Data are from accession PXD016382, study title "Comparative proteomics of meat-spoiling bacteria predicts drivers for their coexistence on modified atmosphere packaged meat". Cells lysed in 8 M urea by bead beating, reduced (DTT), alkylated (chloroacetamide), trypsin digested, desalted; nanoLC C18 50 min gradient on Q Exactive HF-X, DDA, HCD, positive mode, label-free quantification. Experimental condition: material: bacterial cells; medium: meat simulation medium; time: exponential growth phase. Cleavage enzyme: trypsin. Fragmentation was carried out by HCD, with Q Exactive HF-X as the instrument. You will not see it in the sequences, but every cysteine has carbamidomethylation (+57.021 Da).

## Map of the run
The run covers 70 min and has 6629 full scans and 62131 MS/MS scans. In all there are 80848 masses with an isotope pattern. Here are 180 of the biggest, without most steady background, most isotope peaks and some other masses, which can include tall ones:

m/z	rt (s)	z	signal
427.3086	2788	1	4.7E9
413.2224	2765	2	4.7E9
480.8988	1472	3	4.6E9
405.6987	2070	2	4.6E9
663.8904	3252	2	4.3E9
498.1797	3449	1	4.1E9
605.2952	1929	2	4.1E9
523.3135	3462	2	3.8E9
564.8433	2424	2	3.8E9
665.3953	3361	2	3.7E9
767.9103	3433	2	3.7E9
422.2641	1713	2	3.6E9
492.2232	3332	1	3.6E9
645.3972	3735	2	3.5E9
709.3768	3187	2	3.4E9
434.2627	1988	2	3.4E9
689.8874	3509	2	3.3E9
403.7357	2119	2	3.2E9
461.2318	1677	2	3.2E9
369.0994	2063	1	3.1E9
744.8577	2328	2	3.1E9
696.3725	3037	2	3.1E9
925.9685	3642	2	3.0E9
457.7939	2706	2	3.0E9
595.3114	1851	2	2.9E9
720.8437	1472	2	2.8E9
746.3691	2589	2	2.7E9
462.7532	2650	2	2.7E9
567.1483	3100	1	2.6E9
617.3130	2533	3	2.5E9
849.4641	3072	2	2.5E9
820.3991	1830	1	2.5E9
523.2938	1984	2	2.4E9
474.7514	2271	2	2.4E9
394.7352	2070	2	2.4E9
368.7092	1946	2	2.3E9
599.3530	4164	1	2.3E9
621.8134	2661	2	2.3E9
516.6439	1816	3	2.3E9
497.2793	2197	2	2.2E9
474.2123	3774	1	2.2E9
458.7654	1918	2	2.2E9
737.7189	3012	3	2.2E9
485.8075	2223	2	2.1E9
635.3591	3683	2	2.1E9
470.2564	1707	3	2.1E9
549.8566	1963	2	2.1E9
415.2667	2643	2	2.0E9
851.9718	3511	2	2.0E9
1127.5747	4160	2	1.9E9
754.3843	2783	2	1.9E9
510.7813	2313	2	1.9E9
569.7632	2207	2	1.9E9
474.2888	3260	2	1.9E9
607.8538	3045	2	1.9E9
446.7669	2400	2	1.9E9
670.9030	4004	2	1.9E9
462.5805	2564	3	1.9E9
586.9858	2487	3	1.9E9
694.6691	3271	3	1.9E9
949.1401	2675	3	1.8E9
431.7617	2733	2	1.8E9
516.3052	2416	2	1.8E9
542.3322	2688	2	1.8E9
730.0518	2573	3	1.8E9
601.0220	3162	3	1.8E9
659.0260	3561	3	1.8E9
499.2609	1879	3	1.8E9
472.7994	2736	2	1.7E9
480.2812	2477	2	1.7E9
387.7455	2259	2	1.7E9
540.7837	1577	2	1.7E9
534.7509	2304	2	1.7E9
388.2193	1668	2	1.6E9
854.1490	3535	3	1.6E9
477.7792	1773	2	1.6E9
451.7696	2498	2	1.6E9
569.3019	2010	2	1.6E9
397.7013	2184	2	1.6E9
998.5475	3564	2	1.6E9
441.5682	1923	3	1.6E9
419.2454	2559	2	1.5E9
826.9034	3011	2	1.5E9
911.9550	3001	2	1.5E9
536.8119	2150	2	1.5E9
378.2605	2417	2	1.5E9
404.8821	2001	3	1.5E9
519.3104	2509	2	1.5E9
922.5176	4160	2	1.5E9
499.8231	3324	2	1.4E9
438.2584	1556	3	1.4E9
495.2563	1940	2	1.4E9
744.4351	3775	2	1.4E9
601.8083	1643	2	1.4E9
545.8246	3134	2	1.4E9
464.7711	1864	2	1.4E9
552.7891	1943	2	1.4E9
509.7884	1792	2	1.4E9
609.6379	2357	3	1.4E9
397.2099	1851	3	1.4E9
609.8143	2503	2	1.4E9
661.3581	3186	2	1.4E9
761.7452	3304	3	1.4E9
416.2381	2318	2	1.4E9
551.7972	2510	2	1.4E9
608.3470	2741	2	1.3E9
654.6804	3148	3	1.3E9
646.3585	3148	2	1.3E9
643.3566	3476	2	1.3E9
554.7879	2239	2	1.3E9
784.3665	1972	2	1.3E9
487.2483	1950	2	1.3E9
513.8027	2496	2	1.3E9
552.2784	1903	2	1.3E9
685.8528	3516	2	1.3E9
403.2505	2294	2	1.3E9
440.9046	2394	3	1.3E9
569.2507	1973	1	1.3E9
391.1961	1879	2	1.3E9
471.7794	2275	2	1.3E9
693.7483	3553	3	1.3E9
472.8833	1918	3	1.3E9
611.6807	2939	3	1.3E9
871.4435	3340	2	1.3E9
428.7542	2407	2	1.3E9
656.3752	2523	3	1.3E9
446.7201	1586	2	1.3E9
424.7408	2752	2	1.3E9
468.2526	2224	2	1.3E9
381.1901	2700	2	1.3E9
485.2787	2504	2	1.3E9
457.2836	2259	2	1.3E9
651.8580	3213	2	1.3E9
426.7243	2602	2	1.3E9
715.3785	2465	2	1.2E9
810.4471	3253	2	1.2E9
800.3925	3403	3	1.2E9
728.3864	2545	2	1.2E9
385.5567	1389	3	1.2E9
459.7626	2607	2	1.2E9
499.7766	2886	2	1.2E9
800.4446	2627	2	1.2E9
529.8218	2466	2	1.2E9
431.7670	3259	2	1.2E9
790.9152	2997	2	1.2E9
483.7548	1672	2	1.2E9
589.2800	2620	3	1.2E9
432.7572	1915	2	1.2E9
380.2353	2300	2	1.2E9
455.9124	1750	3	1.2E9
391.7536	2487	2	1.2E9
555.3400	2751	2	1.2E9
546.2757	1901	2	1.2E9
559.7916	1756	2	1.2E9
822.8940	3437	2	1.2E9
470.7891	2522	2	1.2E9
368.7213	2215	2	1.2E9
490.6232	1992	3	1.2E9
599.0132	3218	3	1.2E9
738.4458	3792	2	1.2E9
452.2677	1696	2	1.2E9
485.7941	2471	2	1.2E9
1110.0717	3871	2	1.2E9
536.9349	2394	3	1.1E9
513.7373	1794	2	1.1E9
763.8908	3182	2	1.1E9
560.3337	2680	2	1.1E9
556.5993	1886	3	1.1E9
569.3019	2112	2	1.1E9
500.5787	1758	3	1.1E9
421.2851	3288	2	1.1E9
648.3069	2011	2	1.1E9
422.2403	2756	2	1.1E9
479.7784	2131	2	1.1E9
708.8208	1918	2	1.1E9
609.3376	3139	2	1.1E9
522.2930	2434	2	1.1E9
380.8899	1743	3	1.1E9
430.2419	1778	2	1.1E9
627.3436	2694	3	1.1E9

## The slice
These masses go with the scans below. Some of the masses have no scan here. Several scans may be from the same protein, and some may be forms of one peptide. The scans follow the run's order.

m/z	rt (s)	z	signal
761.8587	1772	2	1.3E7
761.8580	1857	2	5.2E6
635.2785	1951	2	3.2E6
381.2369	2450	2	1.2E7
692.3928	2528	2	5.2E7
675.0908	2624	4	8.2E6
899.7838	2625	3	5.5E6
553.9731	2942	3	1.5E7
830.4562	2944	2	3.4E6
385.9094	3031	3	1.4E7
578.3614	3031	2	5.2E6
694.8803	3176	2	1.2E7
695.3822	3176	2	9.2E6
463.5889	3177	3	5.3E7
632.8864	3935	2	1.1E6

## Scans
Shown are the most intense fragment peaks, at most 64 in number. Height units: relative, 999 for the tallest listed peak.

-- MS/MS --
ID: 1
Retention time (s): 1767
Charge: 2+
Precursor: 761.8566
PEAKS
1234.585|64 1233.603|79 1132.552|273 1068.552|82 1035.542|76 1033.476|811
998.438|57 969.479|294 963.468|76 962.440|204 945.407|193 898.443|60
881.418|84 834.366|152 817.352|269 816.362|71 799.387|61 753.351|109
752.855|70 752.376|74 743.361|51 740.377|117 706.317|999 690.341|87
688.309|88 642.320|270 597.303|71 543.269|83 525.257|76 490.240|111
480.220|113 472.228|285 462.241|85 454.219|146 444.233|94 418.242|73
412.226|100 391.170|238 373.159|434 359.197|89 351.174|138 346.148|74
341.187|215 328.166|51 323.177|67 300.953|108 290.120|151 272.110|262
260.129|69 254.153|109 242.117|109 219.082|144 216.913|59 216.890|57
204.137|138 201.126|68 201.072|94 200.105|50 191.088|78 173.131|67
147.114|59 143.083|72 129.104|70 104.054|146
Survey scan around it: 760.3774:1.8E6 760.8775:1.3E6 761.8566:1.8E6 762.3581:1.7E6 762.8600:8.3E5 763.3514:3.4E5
Ion assignments:
706.32 y6
1033.48 y9
373.16 b4-H2O
969.48 y9-CH4SO
472.23 b5-H2O
1132.55 y10
642.32 y6-CH4SO
817.35 y7-NH3
272.11 b3-H2O
391.17 b4
962.44 y8
945.41 y8-NH3
290.12 b3
104.05 immonium M
219.08 b2
204.14 y2
351.17 y3
480.22 y4
490.24 b5
242.12 int(SAT-H2O)
753.35 parent-NH3^2
201.07 b2-H2O
359.20 int(SATV)
688.31 y6-H2O
462.24 a5
543.27 b6-H2O
1068.55 y10-CH4SO
1233.60 y11
191.09 a2
816.36 y7-H2O
129.10 y1-H2O
752.86 parent-H2O^2
260.13 int(SAT)
201.13 int(TV)
173.13 int(TV-CO)
799.39 b8-H2O
898.44 y8-CH4SO
147.11 y1
328.17 int(AQQ)
200.11 int(AQ)
Hits:
* MSATVAQQPEEM[Oxidation]GK | 99%

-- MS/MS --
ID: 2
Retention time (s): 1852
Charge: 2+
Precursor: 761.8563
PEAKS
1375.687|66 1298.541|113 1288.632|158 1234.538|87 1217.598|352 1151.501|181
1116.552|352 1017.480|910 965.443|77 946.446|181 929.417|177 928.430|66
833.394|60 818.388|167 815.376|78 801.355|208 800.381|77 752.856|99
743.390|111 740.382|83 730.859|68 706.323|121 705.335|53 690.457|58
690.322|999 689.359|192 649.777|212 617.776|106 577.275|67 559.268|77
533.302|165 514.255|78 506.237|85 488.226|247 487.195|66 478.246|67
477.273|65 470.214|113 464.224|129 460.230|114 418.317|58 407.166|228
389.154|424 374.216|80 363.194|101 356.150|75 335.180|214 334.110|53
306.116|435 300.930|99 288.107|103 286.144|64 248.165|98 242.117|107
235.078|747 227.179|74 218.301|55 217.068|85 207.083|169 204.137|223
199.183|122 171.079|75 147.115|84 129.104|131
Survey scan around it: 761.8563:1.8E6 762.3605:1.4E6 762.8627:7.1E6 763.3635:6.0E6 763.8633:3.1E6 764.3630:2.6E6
Ion assignments:
690.32 y6
1017.48 y9
235.08 b2
306.12 b3
389.15 b4-H2O
1217.60 y11
1116.55 y10
488.23 b5-H2O
407.17 b4
204.14 y2
335.18 y3
801.36 y7-NH3
946.45 y8
929.42 y8-NH3
207.08 a2
818.39 y7
1288.63 y12
129.10 y1-H2O
464.22 y4
242.12 b3-CH4SO
288.11 b3-H2O
752.86 parent-H2O^2
217.07 b2-H2O
506.24 b5
147.12 y1
815.38 b8-H2O
559.27 b6-H2O
171.08 b2-CH4SO
356.15 int(PEE)
577.28 b6
928.43 y8-H2O
487.20 int(PEEM)
833.39 b8
705.34 b7
Hits:
* M[Oxidation]SATVAQQPEEMGK | 99%

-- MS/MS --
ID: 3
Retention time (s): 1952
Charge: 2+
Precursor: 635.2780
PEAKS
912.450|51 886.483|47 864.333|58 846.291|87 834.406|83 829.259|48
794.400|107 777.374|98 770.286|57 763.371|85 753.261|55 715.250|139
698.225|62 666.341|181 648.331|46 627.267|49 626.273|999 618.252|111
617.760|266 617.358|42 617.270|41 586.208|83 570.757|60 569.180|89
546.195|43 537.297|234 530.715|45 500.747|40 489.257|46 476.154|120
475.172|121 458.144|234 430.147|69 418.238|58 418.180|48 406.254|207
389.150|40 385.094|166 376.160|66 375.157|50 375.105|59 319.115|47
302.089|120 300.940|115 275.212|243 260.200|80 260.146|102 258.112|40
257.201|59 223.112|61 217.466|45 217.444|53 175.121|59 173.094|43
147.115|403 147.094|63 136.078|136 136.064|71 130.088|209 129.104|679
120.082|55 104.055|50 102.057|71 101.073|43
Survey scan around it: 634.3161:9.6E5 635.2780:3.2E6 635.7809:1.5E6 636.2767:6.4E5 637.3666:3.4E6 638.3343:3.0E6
Ion assignments: nothing assigned
Hits: no confident match

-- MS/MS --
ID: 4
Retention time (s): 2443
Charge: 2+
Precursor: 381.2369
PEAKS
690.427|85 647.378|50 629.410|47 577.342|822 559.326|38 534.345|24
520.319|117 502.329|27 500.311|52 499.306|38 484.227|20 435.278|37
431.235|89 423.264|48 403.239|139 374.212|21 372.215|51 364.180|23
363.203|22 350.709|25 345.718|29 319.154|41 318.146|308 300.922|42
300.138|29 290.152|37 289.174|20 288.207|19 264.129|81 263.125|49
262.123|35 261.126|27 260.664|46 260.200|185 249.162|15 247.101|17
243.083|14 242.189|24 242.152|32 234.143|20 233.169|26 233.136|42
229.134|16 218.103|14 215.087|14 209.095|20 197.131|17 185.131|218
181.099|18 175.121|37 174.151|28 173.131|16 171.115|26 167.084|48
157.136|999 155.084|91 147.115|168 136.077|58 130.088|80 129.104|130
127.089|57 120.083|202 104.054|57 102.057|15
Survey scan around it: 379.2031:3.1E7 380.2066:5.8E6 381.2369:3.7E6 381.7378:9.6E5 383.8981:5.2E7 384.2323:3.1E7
Ion assignments:
157.14 a2
577.34 y5
185.13 b2
260.20 y2
147.12 y1
129.10 y1-H2O
520.32 y4
155.08 int(GP)
431.24 int(LGPY)
690.43 y6
130.09 y1-NH3
136.08 immonium Y
127.09 int(GP-CO)
423.26 y3
260.66 y4^2
242.15 b3
345.72 y6^2
261.13 int(PY)
171.12 int(LG)
242.19 y2-H2O
374.21 int(PYL)
289.17 y5^2
Hits:
* ALGPYLK | 99%

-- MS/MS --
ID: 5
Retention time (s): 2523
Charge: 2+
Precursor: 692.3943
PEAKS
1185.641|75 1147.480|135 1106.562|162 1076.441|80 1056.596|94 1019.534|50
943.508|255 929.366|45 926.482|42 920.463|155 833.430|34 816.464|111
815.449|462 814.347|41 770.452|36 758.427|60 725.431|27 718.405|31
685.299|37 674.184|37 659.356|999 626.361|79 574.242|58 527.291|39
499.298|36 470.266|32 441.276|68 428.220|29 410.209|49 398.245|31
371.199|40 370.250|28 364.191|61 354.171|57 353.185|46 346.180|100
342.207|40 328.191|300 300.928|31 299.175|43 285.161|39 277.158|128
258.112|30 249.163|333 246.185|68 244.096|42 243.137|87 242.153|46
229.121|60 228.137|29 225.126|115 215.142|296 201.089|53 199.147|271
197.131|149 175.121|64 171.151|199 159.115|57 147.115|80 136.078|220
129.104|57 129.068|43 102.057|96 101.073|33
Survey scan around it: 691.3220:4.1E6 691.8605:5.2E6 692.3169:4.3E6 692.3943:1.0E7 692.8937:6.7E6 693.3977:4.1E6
Ion assignments:
659.36 y7
815.45 y9
328.19 b3
215.14 int(EL-CO)
199.15 b2
943.51 y10
171.15 a2
197.13 int(VP)
225.13 int(EL-H2O)
102.06 immonium E
1056.60 y11
243.14 int(EL)
626.36 b6
1185.64 y12
441.28 b4
175.12 y1
229.12 int(VE)
758.43 y8
242.15 int(LQ)
299.18 int(LQG)
129.07 int(GA)
926.48 y10-NH3
371.20 y8-NH3^2
342.21 int(VEL)
285.16 int(QGV)
101.07 immonium Q
470.27 int(VELQ)
398.25 int(LQGV)
428.22 int(ELQG)
725.43 b7
Hits:
* VVELQGVPGASATR | 99%
Probable co-eluting peptide: LYSVSDCQAIVK, 2+, precursor 691.86. Ions: y1 147.12, y2 246.19, b2 277.16, b3 364.19, y6 718.41, y7 833.43, y8 920.46, y9 1019.53, y10 1106.56

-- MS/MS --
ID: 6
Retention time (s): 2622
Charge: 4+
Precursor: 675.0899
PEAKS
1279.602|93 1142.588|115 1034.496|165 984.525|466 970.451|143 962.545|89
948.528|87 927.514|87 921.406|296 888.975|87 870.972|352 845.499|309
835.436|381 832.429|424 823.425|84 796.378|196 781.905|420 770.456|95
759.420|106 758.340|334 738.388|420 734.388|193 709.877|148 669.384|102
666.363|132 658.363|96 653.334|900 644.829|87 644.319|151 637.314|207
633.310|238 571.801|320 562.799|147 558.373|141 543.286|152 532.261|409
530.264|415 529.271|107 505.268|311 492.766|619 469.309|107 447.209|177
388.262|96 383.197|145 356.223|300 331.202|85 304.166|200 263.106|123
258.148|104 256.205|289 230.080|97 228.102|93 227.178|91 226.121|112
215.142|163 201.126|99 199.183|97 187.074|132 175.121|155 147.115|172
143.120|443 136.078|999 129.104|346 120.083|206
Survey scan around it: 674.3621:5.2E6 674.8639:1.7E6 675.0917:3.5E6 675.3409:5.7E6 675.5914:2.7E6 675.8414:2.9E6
Ion assignments:
136.08 immonium Y
653.33 y11^2
492.77 y8^2
984.53 y8
832.43 y15^2
738.39 y13^2
781.91 y14^2
530.26 y4
758.34 b7
571.80 y10^2
921.41 b8
304.17 y2
1034.50 b9
215.14 int(LT)
175.12 y1
543.29 y9^2
709.88 y12^2
562.80 y10-H2O^2
187.07 b2
1142.59 y10
226.12 int(PQ)
529.27 b5
258.15 int(EK)
230.08 int(ND)
658.36 y5
1279.60 b12
888.98 y16^2
823.43 y15-H2O^2
Hits:
* GEKDVNDYLTSGIYGTPQTKPEER | 99%

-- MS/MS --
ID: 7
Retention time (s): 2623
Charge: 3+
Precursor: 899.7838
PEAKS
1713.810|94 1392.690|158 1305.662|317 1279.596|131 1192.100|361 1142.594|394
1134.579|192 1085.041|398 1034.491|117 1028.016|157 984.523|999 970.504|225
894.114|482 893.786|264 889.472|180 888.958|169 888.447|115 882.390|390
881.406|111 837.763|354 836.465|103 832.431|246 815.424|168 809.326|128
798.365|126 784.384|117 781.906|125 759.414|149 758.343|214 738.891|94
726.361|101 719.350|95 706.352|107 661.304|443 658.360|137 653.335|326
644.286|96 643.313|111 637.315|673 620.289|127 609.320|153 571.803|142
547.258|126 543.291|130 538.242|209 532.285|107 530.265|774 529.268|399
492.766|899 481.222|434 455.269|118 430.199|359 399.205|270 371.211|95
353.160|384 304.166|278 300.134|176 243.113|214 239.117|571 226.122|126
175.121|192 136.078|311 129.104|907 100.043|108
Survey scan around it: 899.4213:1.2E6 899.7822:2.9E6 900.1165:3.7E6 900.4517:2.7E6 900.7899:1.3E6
The same neutral mass as scan 6, at another charge and at about the same time. The peaks in common include scan 6's y8, y8^2, y9^2, y10, y10^2, y11^2, y14^2 and y15^2.
Ion assignments:
984.52 y8
492.77 y8^2
530.27 y4
894.11 parent-NH3^3
529.27 b5
1085.04 y19^2
1142.59 y10
1192.10 y21^2
430.20 b4
837.76 y22^3
653.34 y11^2
1305.66 y11
136.08 immonium Y
304.17 y2
893.79 parent-H2O^3
832.43 y15^2
970.50 y17^2
758.34 b7
175.12 y1
1134.58 y20^2
1392.69 b13
1028.02 y18^2
759.41 y6
571.80 y10^2
658.36 y5
1279.60 b12
543.29 y9^2
226.12 int(PQ)
781.91 y14^2
455.27 int(PQTK)
1034.49 b9
643.31 b6
1713.81 b16
Hits:
* GEKDVNDYLTSGIYGTPQTKPEER | 99%

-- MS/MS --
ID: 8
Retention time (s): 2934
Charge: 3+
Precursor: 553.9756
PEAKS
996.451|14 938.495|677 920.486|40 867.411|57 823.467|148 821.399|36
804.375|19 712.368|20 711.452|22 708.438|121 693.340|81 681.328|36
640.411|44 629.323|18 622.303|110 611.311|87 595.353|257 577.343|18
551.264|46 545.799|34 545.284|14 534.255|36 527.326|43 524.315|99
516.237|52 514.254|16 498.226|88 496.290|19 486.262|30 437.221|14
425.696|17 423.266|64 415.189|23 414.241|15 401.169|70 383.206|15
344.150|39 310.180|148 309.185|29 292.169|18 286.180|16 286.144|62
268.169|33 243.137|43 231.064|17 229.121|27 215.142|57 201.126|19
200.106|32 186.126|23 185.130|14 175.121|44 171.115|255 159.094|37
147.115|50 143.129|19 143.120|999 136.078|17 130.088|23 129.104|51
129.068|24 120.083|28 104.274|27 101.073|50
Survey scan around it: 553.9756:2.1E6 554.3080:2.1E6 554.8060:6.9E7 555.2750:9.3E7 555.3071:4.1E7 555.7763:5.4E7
Ion assignments:
622.30 y5
693.34 y6
101.07 immonium Q
551.26 y4
175.12 y1
640.41 b6
527.33 b5
821.40 y7
120.08 immonium F
186.13 b2
711.45 b7
804.38 y7-NH3
414.24 b4
437.22 y3
Hits:
* GKLDIIAQQAANFDR | 90%

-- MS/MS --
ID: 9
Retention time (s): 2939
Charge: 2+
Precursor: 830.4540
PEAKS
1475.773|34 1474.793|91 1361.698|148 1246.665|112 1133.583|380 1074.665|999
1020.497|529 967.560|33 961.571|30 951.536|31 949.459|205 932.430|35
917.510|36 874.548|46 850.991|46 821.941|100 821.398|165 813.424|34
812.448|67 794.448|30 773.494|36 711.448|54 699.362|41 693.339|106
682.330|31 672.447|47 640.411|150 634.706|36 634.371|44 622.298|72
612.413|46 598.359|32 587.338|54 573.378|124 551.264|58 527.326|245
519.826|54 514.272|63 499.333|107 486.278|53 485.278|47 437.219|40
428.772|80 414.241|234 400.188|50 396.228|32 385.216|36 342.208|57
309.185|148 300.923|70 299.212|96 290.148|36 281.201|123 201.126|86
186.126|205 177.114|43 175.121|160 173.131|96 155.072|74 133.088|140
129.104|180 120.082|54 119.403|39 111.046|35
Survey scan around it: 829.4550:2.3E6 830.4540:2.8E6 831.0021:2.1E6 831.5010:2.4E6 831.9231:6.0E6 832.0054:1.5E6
Same neutral mass as scan 8, in a different charge state and at about the same time. The peaks in common include scan 8's b6, b7, y1, y3, y4, y5, y6 and y7.
Ion assignments:
1020.50 y9
1133.58 y10
527.33 b5
414.24 b4
186.13 b2
949.46 y8
821.40 y7
175.12 y1
640.41 b6
1361.70 y12
281.20 b3-H2O
1246.67 y11
499.33 a5
693.34 y6
821.94 parent-NH3^2
299.21 b3
1474.79 y13
622.30 y5
551.26 y4
342.21 int(LDI)
711.45 b7
120.08 immonium F
612.41 a6
437.22 y3
290.15 y2
932.43 y8-NH3
967.56 b9
396.23 b4-H2O
Hits:
* GKLDIIAQQAANFDR | 99%

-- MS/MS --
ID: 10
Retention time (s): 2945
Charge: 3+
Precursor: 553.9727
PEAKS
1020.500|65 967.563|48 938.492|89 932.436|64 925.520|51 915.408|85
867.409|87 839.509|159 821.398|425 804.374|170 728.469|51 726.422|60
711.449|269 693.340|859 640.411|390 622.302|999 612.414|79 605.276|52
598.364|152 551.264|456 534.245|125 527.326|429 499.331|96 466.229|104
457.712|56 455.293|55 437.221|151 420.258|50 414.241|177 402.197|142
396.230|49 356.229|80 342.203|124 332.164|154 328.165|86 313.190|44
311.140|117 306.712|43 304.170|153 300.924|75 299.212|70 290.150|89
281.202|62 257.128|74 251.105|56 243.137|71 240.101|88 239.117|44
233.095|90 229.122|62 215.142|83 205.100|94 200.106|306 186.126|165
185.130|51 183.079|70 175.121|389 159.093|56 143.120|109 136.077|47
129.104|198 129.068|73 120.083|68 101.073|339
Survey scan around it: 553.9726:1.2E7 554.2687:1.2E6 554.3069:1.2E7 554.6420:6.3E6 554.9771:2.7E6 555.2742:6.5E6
Same neutral mass as scan 9, in a different charge state and at about the same time. Shared peaks include scan 9's y1, y2, y3, y4, y5, y6, y7 and y9.
Ion assignments:
622.30 y5
693.34 y6
551.26 y4
527.33 b5
821.40 y7
640.41 b6
175.12 y1
101.07 immonium Q
200.11 int(AQ)
711.45 b7
414.24 b4
804.37 y7-NH3
186.13 b2
839.51 b8
437.22 y3
402.20 y7-H2O^2
466.23 y8-H2O^2
499.33 a5
290.15 y2
328.17 int(AQQ)
356.23 b7^2
612.41 a6
257.13 int(QQ)
299.21 b3
120.08 immonium F
1020.50 y9
932.44 y8-NH3
281.20 b3-H2O
229.12 int(LD)
455.29 int(LDII)
605.28 y5-NH3
185.13 int(IA)
420.26 b8^2
396.23 b4-H2O
967.56 b9
313.19 int(IAQ)
Hits:
* GKLDIIAQQAANFDR | 99%

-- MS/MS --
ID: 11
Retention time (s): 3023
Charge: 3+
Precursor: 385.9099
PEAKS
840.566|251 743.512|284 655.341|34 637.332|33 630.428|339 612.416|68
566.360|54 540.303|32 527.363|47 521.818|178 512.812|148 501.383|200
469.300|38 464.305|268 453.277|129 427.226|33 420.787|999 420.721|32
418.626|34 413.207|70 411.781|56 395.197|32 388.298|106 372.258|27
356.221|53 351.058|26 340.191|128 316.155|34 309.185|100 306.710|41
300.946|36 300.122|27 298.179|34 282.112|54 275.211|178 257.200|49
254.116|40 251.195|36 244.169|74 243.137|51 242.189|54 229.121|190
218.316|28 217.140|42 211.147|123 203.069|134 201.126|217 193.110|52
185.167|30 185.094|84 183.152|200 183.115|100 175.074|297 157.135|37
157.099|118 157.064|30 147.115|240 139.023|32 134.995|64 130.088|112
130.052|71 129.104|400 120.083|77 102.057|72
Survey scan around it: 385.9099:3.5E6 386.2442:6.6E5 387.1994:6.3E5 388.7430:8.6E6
Ion assignments:
420.79 y7^2
129.10 y1-H2O
630.43 y5
175.07 int(DS-CO)
743.51 y6
464.31 y8^2
840.57 y7
147.12 y1
201.13 a2
183.15 int(PL-CO)
501.38 y4
229.12 b2
521.82 y9^2
275.21 y2
512.81 y9-H2O^2
203.07 int(DS)
453.28 int(PLEL)
340.19 int(PLE)
211.15 int(PL)
157.10 int(SP-CO)
130.09 y1-NH3
388.30 y3
185.09 int(SP)
102.06 immonium E
413.21 b4
612.42 y5-H2O
411.78 y7-H2O^2
282.11 int(DSP-H2O)
566.36 int(PLELI)
242.19 int(IK)
356.22 int(LEL)
243.14 int(LE)
257.20 y2-H2O
306.71 y5-H2O^2
251.20 y4^2
298.18 int(SPL)
655.34 b6
316.16 b3
427.23 int(SPLE)
637.33 b6-H2O
395.20 b4-H2O
300.12 int(DSP)
372.26 y6^2
Hits:
* IDSPLELIKK | 99%

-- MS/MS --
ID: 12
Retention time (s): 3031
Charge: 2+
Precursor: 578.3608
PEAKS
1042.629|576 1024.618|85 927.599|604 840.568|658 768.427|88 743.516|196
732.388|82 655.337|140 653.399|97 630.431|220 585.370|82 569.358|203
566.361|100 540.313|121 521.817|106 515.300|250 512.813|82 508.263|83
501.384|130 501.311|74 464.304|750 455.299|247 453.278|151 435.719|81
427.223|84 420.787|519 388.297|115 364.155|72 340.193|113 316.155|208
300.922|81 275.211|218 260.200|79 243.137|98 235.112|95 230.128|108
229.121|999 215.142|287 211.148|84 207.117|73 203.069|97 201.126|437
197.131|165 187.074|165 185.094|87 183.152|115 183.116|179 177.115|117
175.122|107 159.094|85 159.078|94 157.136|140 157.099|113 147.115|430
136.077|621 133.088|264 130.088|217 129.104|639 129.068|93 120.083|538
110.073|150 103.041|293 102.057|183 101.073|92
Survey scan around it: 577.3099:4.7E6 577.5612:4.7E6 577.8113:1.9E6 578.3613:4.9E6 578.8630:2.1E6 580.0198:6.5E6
The same neutral mass as scan 11, at another charge and at about the same time. Recurring here: scan 11's y3, y4, y5, y6, y7, y7^2, y8^2 and y9^2.
Ion assignments:
229.12 b2
464.30 y8^2
840.57 y7
129.10 y1-H2O
927.60 y8
1042.63 y9
420.79 y7^2
201.13 a2
147.12 y1
215.14 int(LE-CO)
455.30 y8-H2O^2
630.43 y5
275.21 y2
130.09 y1-NH3
316.16 b3
569.36 parent-H2O^2
743.52 y6
102.06 immonium E
453.28 int(PLEL)
655.34 b6
501.38 y4
183.15 int(PL-CO)
388.30 y3
340.19 int(PLE)
157.10 int(SP-CO)
521.82 y9^2
566.36 int(PLELI)
243.14 int(LE)
203.07 int(DS)
768.43 b7
185.09 int(SP)
1024.62 y9-H2O
211.15 int(PL)
427.22 int(SPLE)
512.81 y9-H2O^2
Hits:
* IDSPLELIKK | 99%

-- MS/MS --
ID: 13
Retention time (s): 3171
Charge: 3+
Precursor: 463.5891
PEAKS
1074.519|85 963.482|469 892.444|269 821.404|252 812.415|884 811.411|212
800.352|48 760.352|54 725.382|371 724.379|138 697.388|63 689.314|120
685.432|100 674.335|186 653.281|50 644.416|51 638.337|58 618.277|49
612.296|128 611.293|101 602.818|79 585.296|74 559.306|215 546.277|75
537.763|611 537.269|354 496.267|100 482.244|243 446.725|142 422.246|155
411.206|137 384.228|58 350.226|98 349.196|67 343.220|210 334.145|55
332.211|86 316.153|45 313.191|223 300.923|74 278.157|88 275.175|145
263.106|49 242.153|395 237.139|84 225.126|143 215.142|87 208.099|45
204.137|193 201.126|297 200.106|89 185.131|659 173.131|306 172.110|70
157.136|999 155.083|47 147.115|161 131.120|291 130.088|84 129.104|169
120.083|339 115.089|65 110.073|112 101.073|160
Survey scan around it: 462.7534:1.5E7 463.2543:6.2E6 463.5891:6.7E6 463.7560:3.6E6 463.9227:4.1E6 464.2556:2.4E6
Ion assignments:
157.14 a2
185.13 b2
537.76 y10-NH3^2
963.48 y9
242.15 int(LQ)
537.27 y10-H2O^2
120.08 immonium F
892.44 y8
821.40 y7
482.24 y9^2
313.19 int(ALQ)
559.31 y5
204.14 y2
674.34 y6
129.10 y1-H2O
147.12 y1
101.07 immonium Q
422.25 y4
275.18 y3
446.73 y8^2
411.21 y7^2
110.07 immonium H
200.11 int(QA)
1074.52 y10-NH3
130.09 y1-NH3
602.82 y11^2
546.28 y10^2
172.11 int(QA-CO)
638.34 y12^2
384.23 int(ALQA)
334.15 int(AFD)
263.11 int(FD)
Hits:
* LALQAAFDHFAGK | 99%

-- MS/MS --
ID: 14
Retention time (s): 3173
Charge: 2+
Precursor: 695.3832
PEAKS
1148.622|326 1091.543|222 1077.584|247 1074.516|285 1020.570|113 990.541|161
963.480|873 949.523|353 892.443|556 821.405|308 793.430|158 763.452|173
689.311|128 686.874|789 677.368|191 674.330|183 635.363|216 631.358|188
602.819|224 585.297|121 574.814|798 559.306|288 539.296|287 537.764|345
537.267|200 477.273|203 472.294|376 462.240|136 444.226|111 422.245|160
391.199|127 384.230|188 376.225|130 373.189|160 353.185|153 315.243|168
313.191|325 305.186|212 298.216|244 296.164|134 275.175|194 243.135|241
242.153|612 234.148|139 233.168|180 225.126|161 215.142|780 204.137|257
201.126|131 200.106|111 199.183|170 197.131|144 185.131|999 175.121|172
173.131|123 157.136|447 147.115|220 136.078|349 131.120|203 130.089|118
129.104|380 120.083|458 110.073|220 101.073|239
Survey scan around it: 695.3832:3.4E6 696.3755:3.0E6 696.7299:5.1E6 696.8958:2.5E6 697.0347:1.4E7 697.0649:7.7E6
Ion assignments:
185.13 b2
963.48 y9
892.44 y8
120.08 immonium F
157.14 a2
129.10 y1-H2O
537.76 y10-NH3^2
313.19 int(ALQ)
821.41 y7
559.31 y5
1074.52 y10-NH3
204.14 y2
298.22 b3
101.07 immonium Q
602.82 y11^2
1091.54 y10
147.12 y1
110.07 immonium H
537.27 y10-H2O^2
275.18 y3
384.23 int(ALQA)
674.33 y6
422.25 y4
130.09 y1-NH3
Hits:
* LALQAAFDHFAGK with an M+1 precursor | 99%

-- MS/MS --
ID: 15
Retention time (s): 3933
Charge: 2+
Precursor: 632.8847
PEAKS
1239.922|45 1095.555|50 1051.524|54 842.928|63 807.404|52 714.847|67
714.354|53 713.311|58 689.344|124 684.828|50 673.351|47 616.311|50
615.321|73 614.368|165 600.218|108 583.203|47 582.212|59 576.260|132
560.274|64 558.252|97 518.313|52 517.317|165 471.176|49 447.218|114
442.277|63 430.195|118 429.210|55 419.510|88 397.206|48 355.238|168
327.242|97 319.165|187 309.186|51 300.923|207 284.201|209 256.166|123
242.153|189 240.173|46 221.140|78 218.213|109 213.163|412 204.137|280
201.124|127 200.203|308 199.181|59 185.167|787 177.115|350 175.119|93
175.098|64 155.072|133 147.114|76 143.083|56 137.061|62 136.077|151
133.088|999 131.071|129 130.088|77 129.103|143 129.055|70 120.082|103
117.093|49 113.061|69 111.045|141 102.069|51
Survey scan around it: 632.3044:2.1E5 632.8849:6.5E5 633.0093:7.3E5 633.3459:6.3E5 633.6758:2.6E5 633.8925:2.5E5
Ion assignments: nothing assigned
Hits: none found

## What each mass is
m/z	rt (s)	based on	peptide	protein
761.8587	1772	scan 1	MSATVAQQPEEM[Oxidation]GK	D-ribose ABC transporter substrate-binding protein (A0AAW9K6B9)
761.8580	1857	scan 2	M[Oxidation]SATVAQQPEEMGK	D-ribose ABC transporter substrate-binding protein (A0AAW9K6B9)
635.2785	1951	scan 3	unknown	-
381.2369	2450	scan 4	ALGPYLK	YueI family protein (A0AAW9K335)
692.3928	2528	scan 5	VVELQGVPGASATR	D-ribose ABC transporter substrate-binding protein (A0AAW9K6B9)
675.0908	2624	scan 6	GEKDVNDYLTSGIYGTPQTKPEER	YueI family protein (A0AAW9K335)
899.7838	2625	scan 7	GEKDVNDYLTSGIYGTPQTKPEER	YueI family protein (A0AAW9K335)
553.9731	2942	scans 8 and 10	GKLDIIAQQAANFDR	D-ribose ABC transporter substrate-binding protein (A0AAW9K6B9)
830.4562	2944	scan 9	GKLDIIAQQAANFDR	D-ribose ABC transporter substrate-binding protein (A0AAW9K6B9)
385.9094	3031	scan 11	IDSPLELIKK	D-ribose ABC transporter substrate-binding protein (A0AAW9K6B9)
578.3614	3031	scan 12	IDSPLELIKK	D-ribose ABC transporter substrate-binding protein (A0AAW9K6B9)
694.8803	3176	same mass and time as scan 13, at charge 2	LALQAAFDHFAGK	D-ribose ABC transporter substrate-binding protein (A0AAW9K6B9)
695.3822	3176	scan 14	LALQAAFDHFAGK with an M+1 precursor	D-ribose ABC transporter substrate-binding protein (A0AAW9K6B9)
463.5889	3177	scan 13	LALQAAFDHFAGK	D-ribose ABC transporter substrate-binding protein (A0AAW9K6B9)
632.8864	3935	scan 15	unknown	-

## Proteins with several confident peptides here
- Scans 1, 2, 5, 8, 9, 10, 11, 12, 13 and 14: 5 peptides of D-ribose ABC transporter substrate-binding protein (RAK27_09695, A0AAW9K6B9). These scans cover residues 151-164, 176-190, 254-280 and 286-295 of its 295 residues.
- Scans 4, 6 and 7: 2 peptides of YueI family protein (RAK27_16205, A0AAW9K335). These scans cover residues 2-25 and 76-82 of its 151 residues.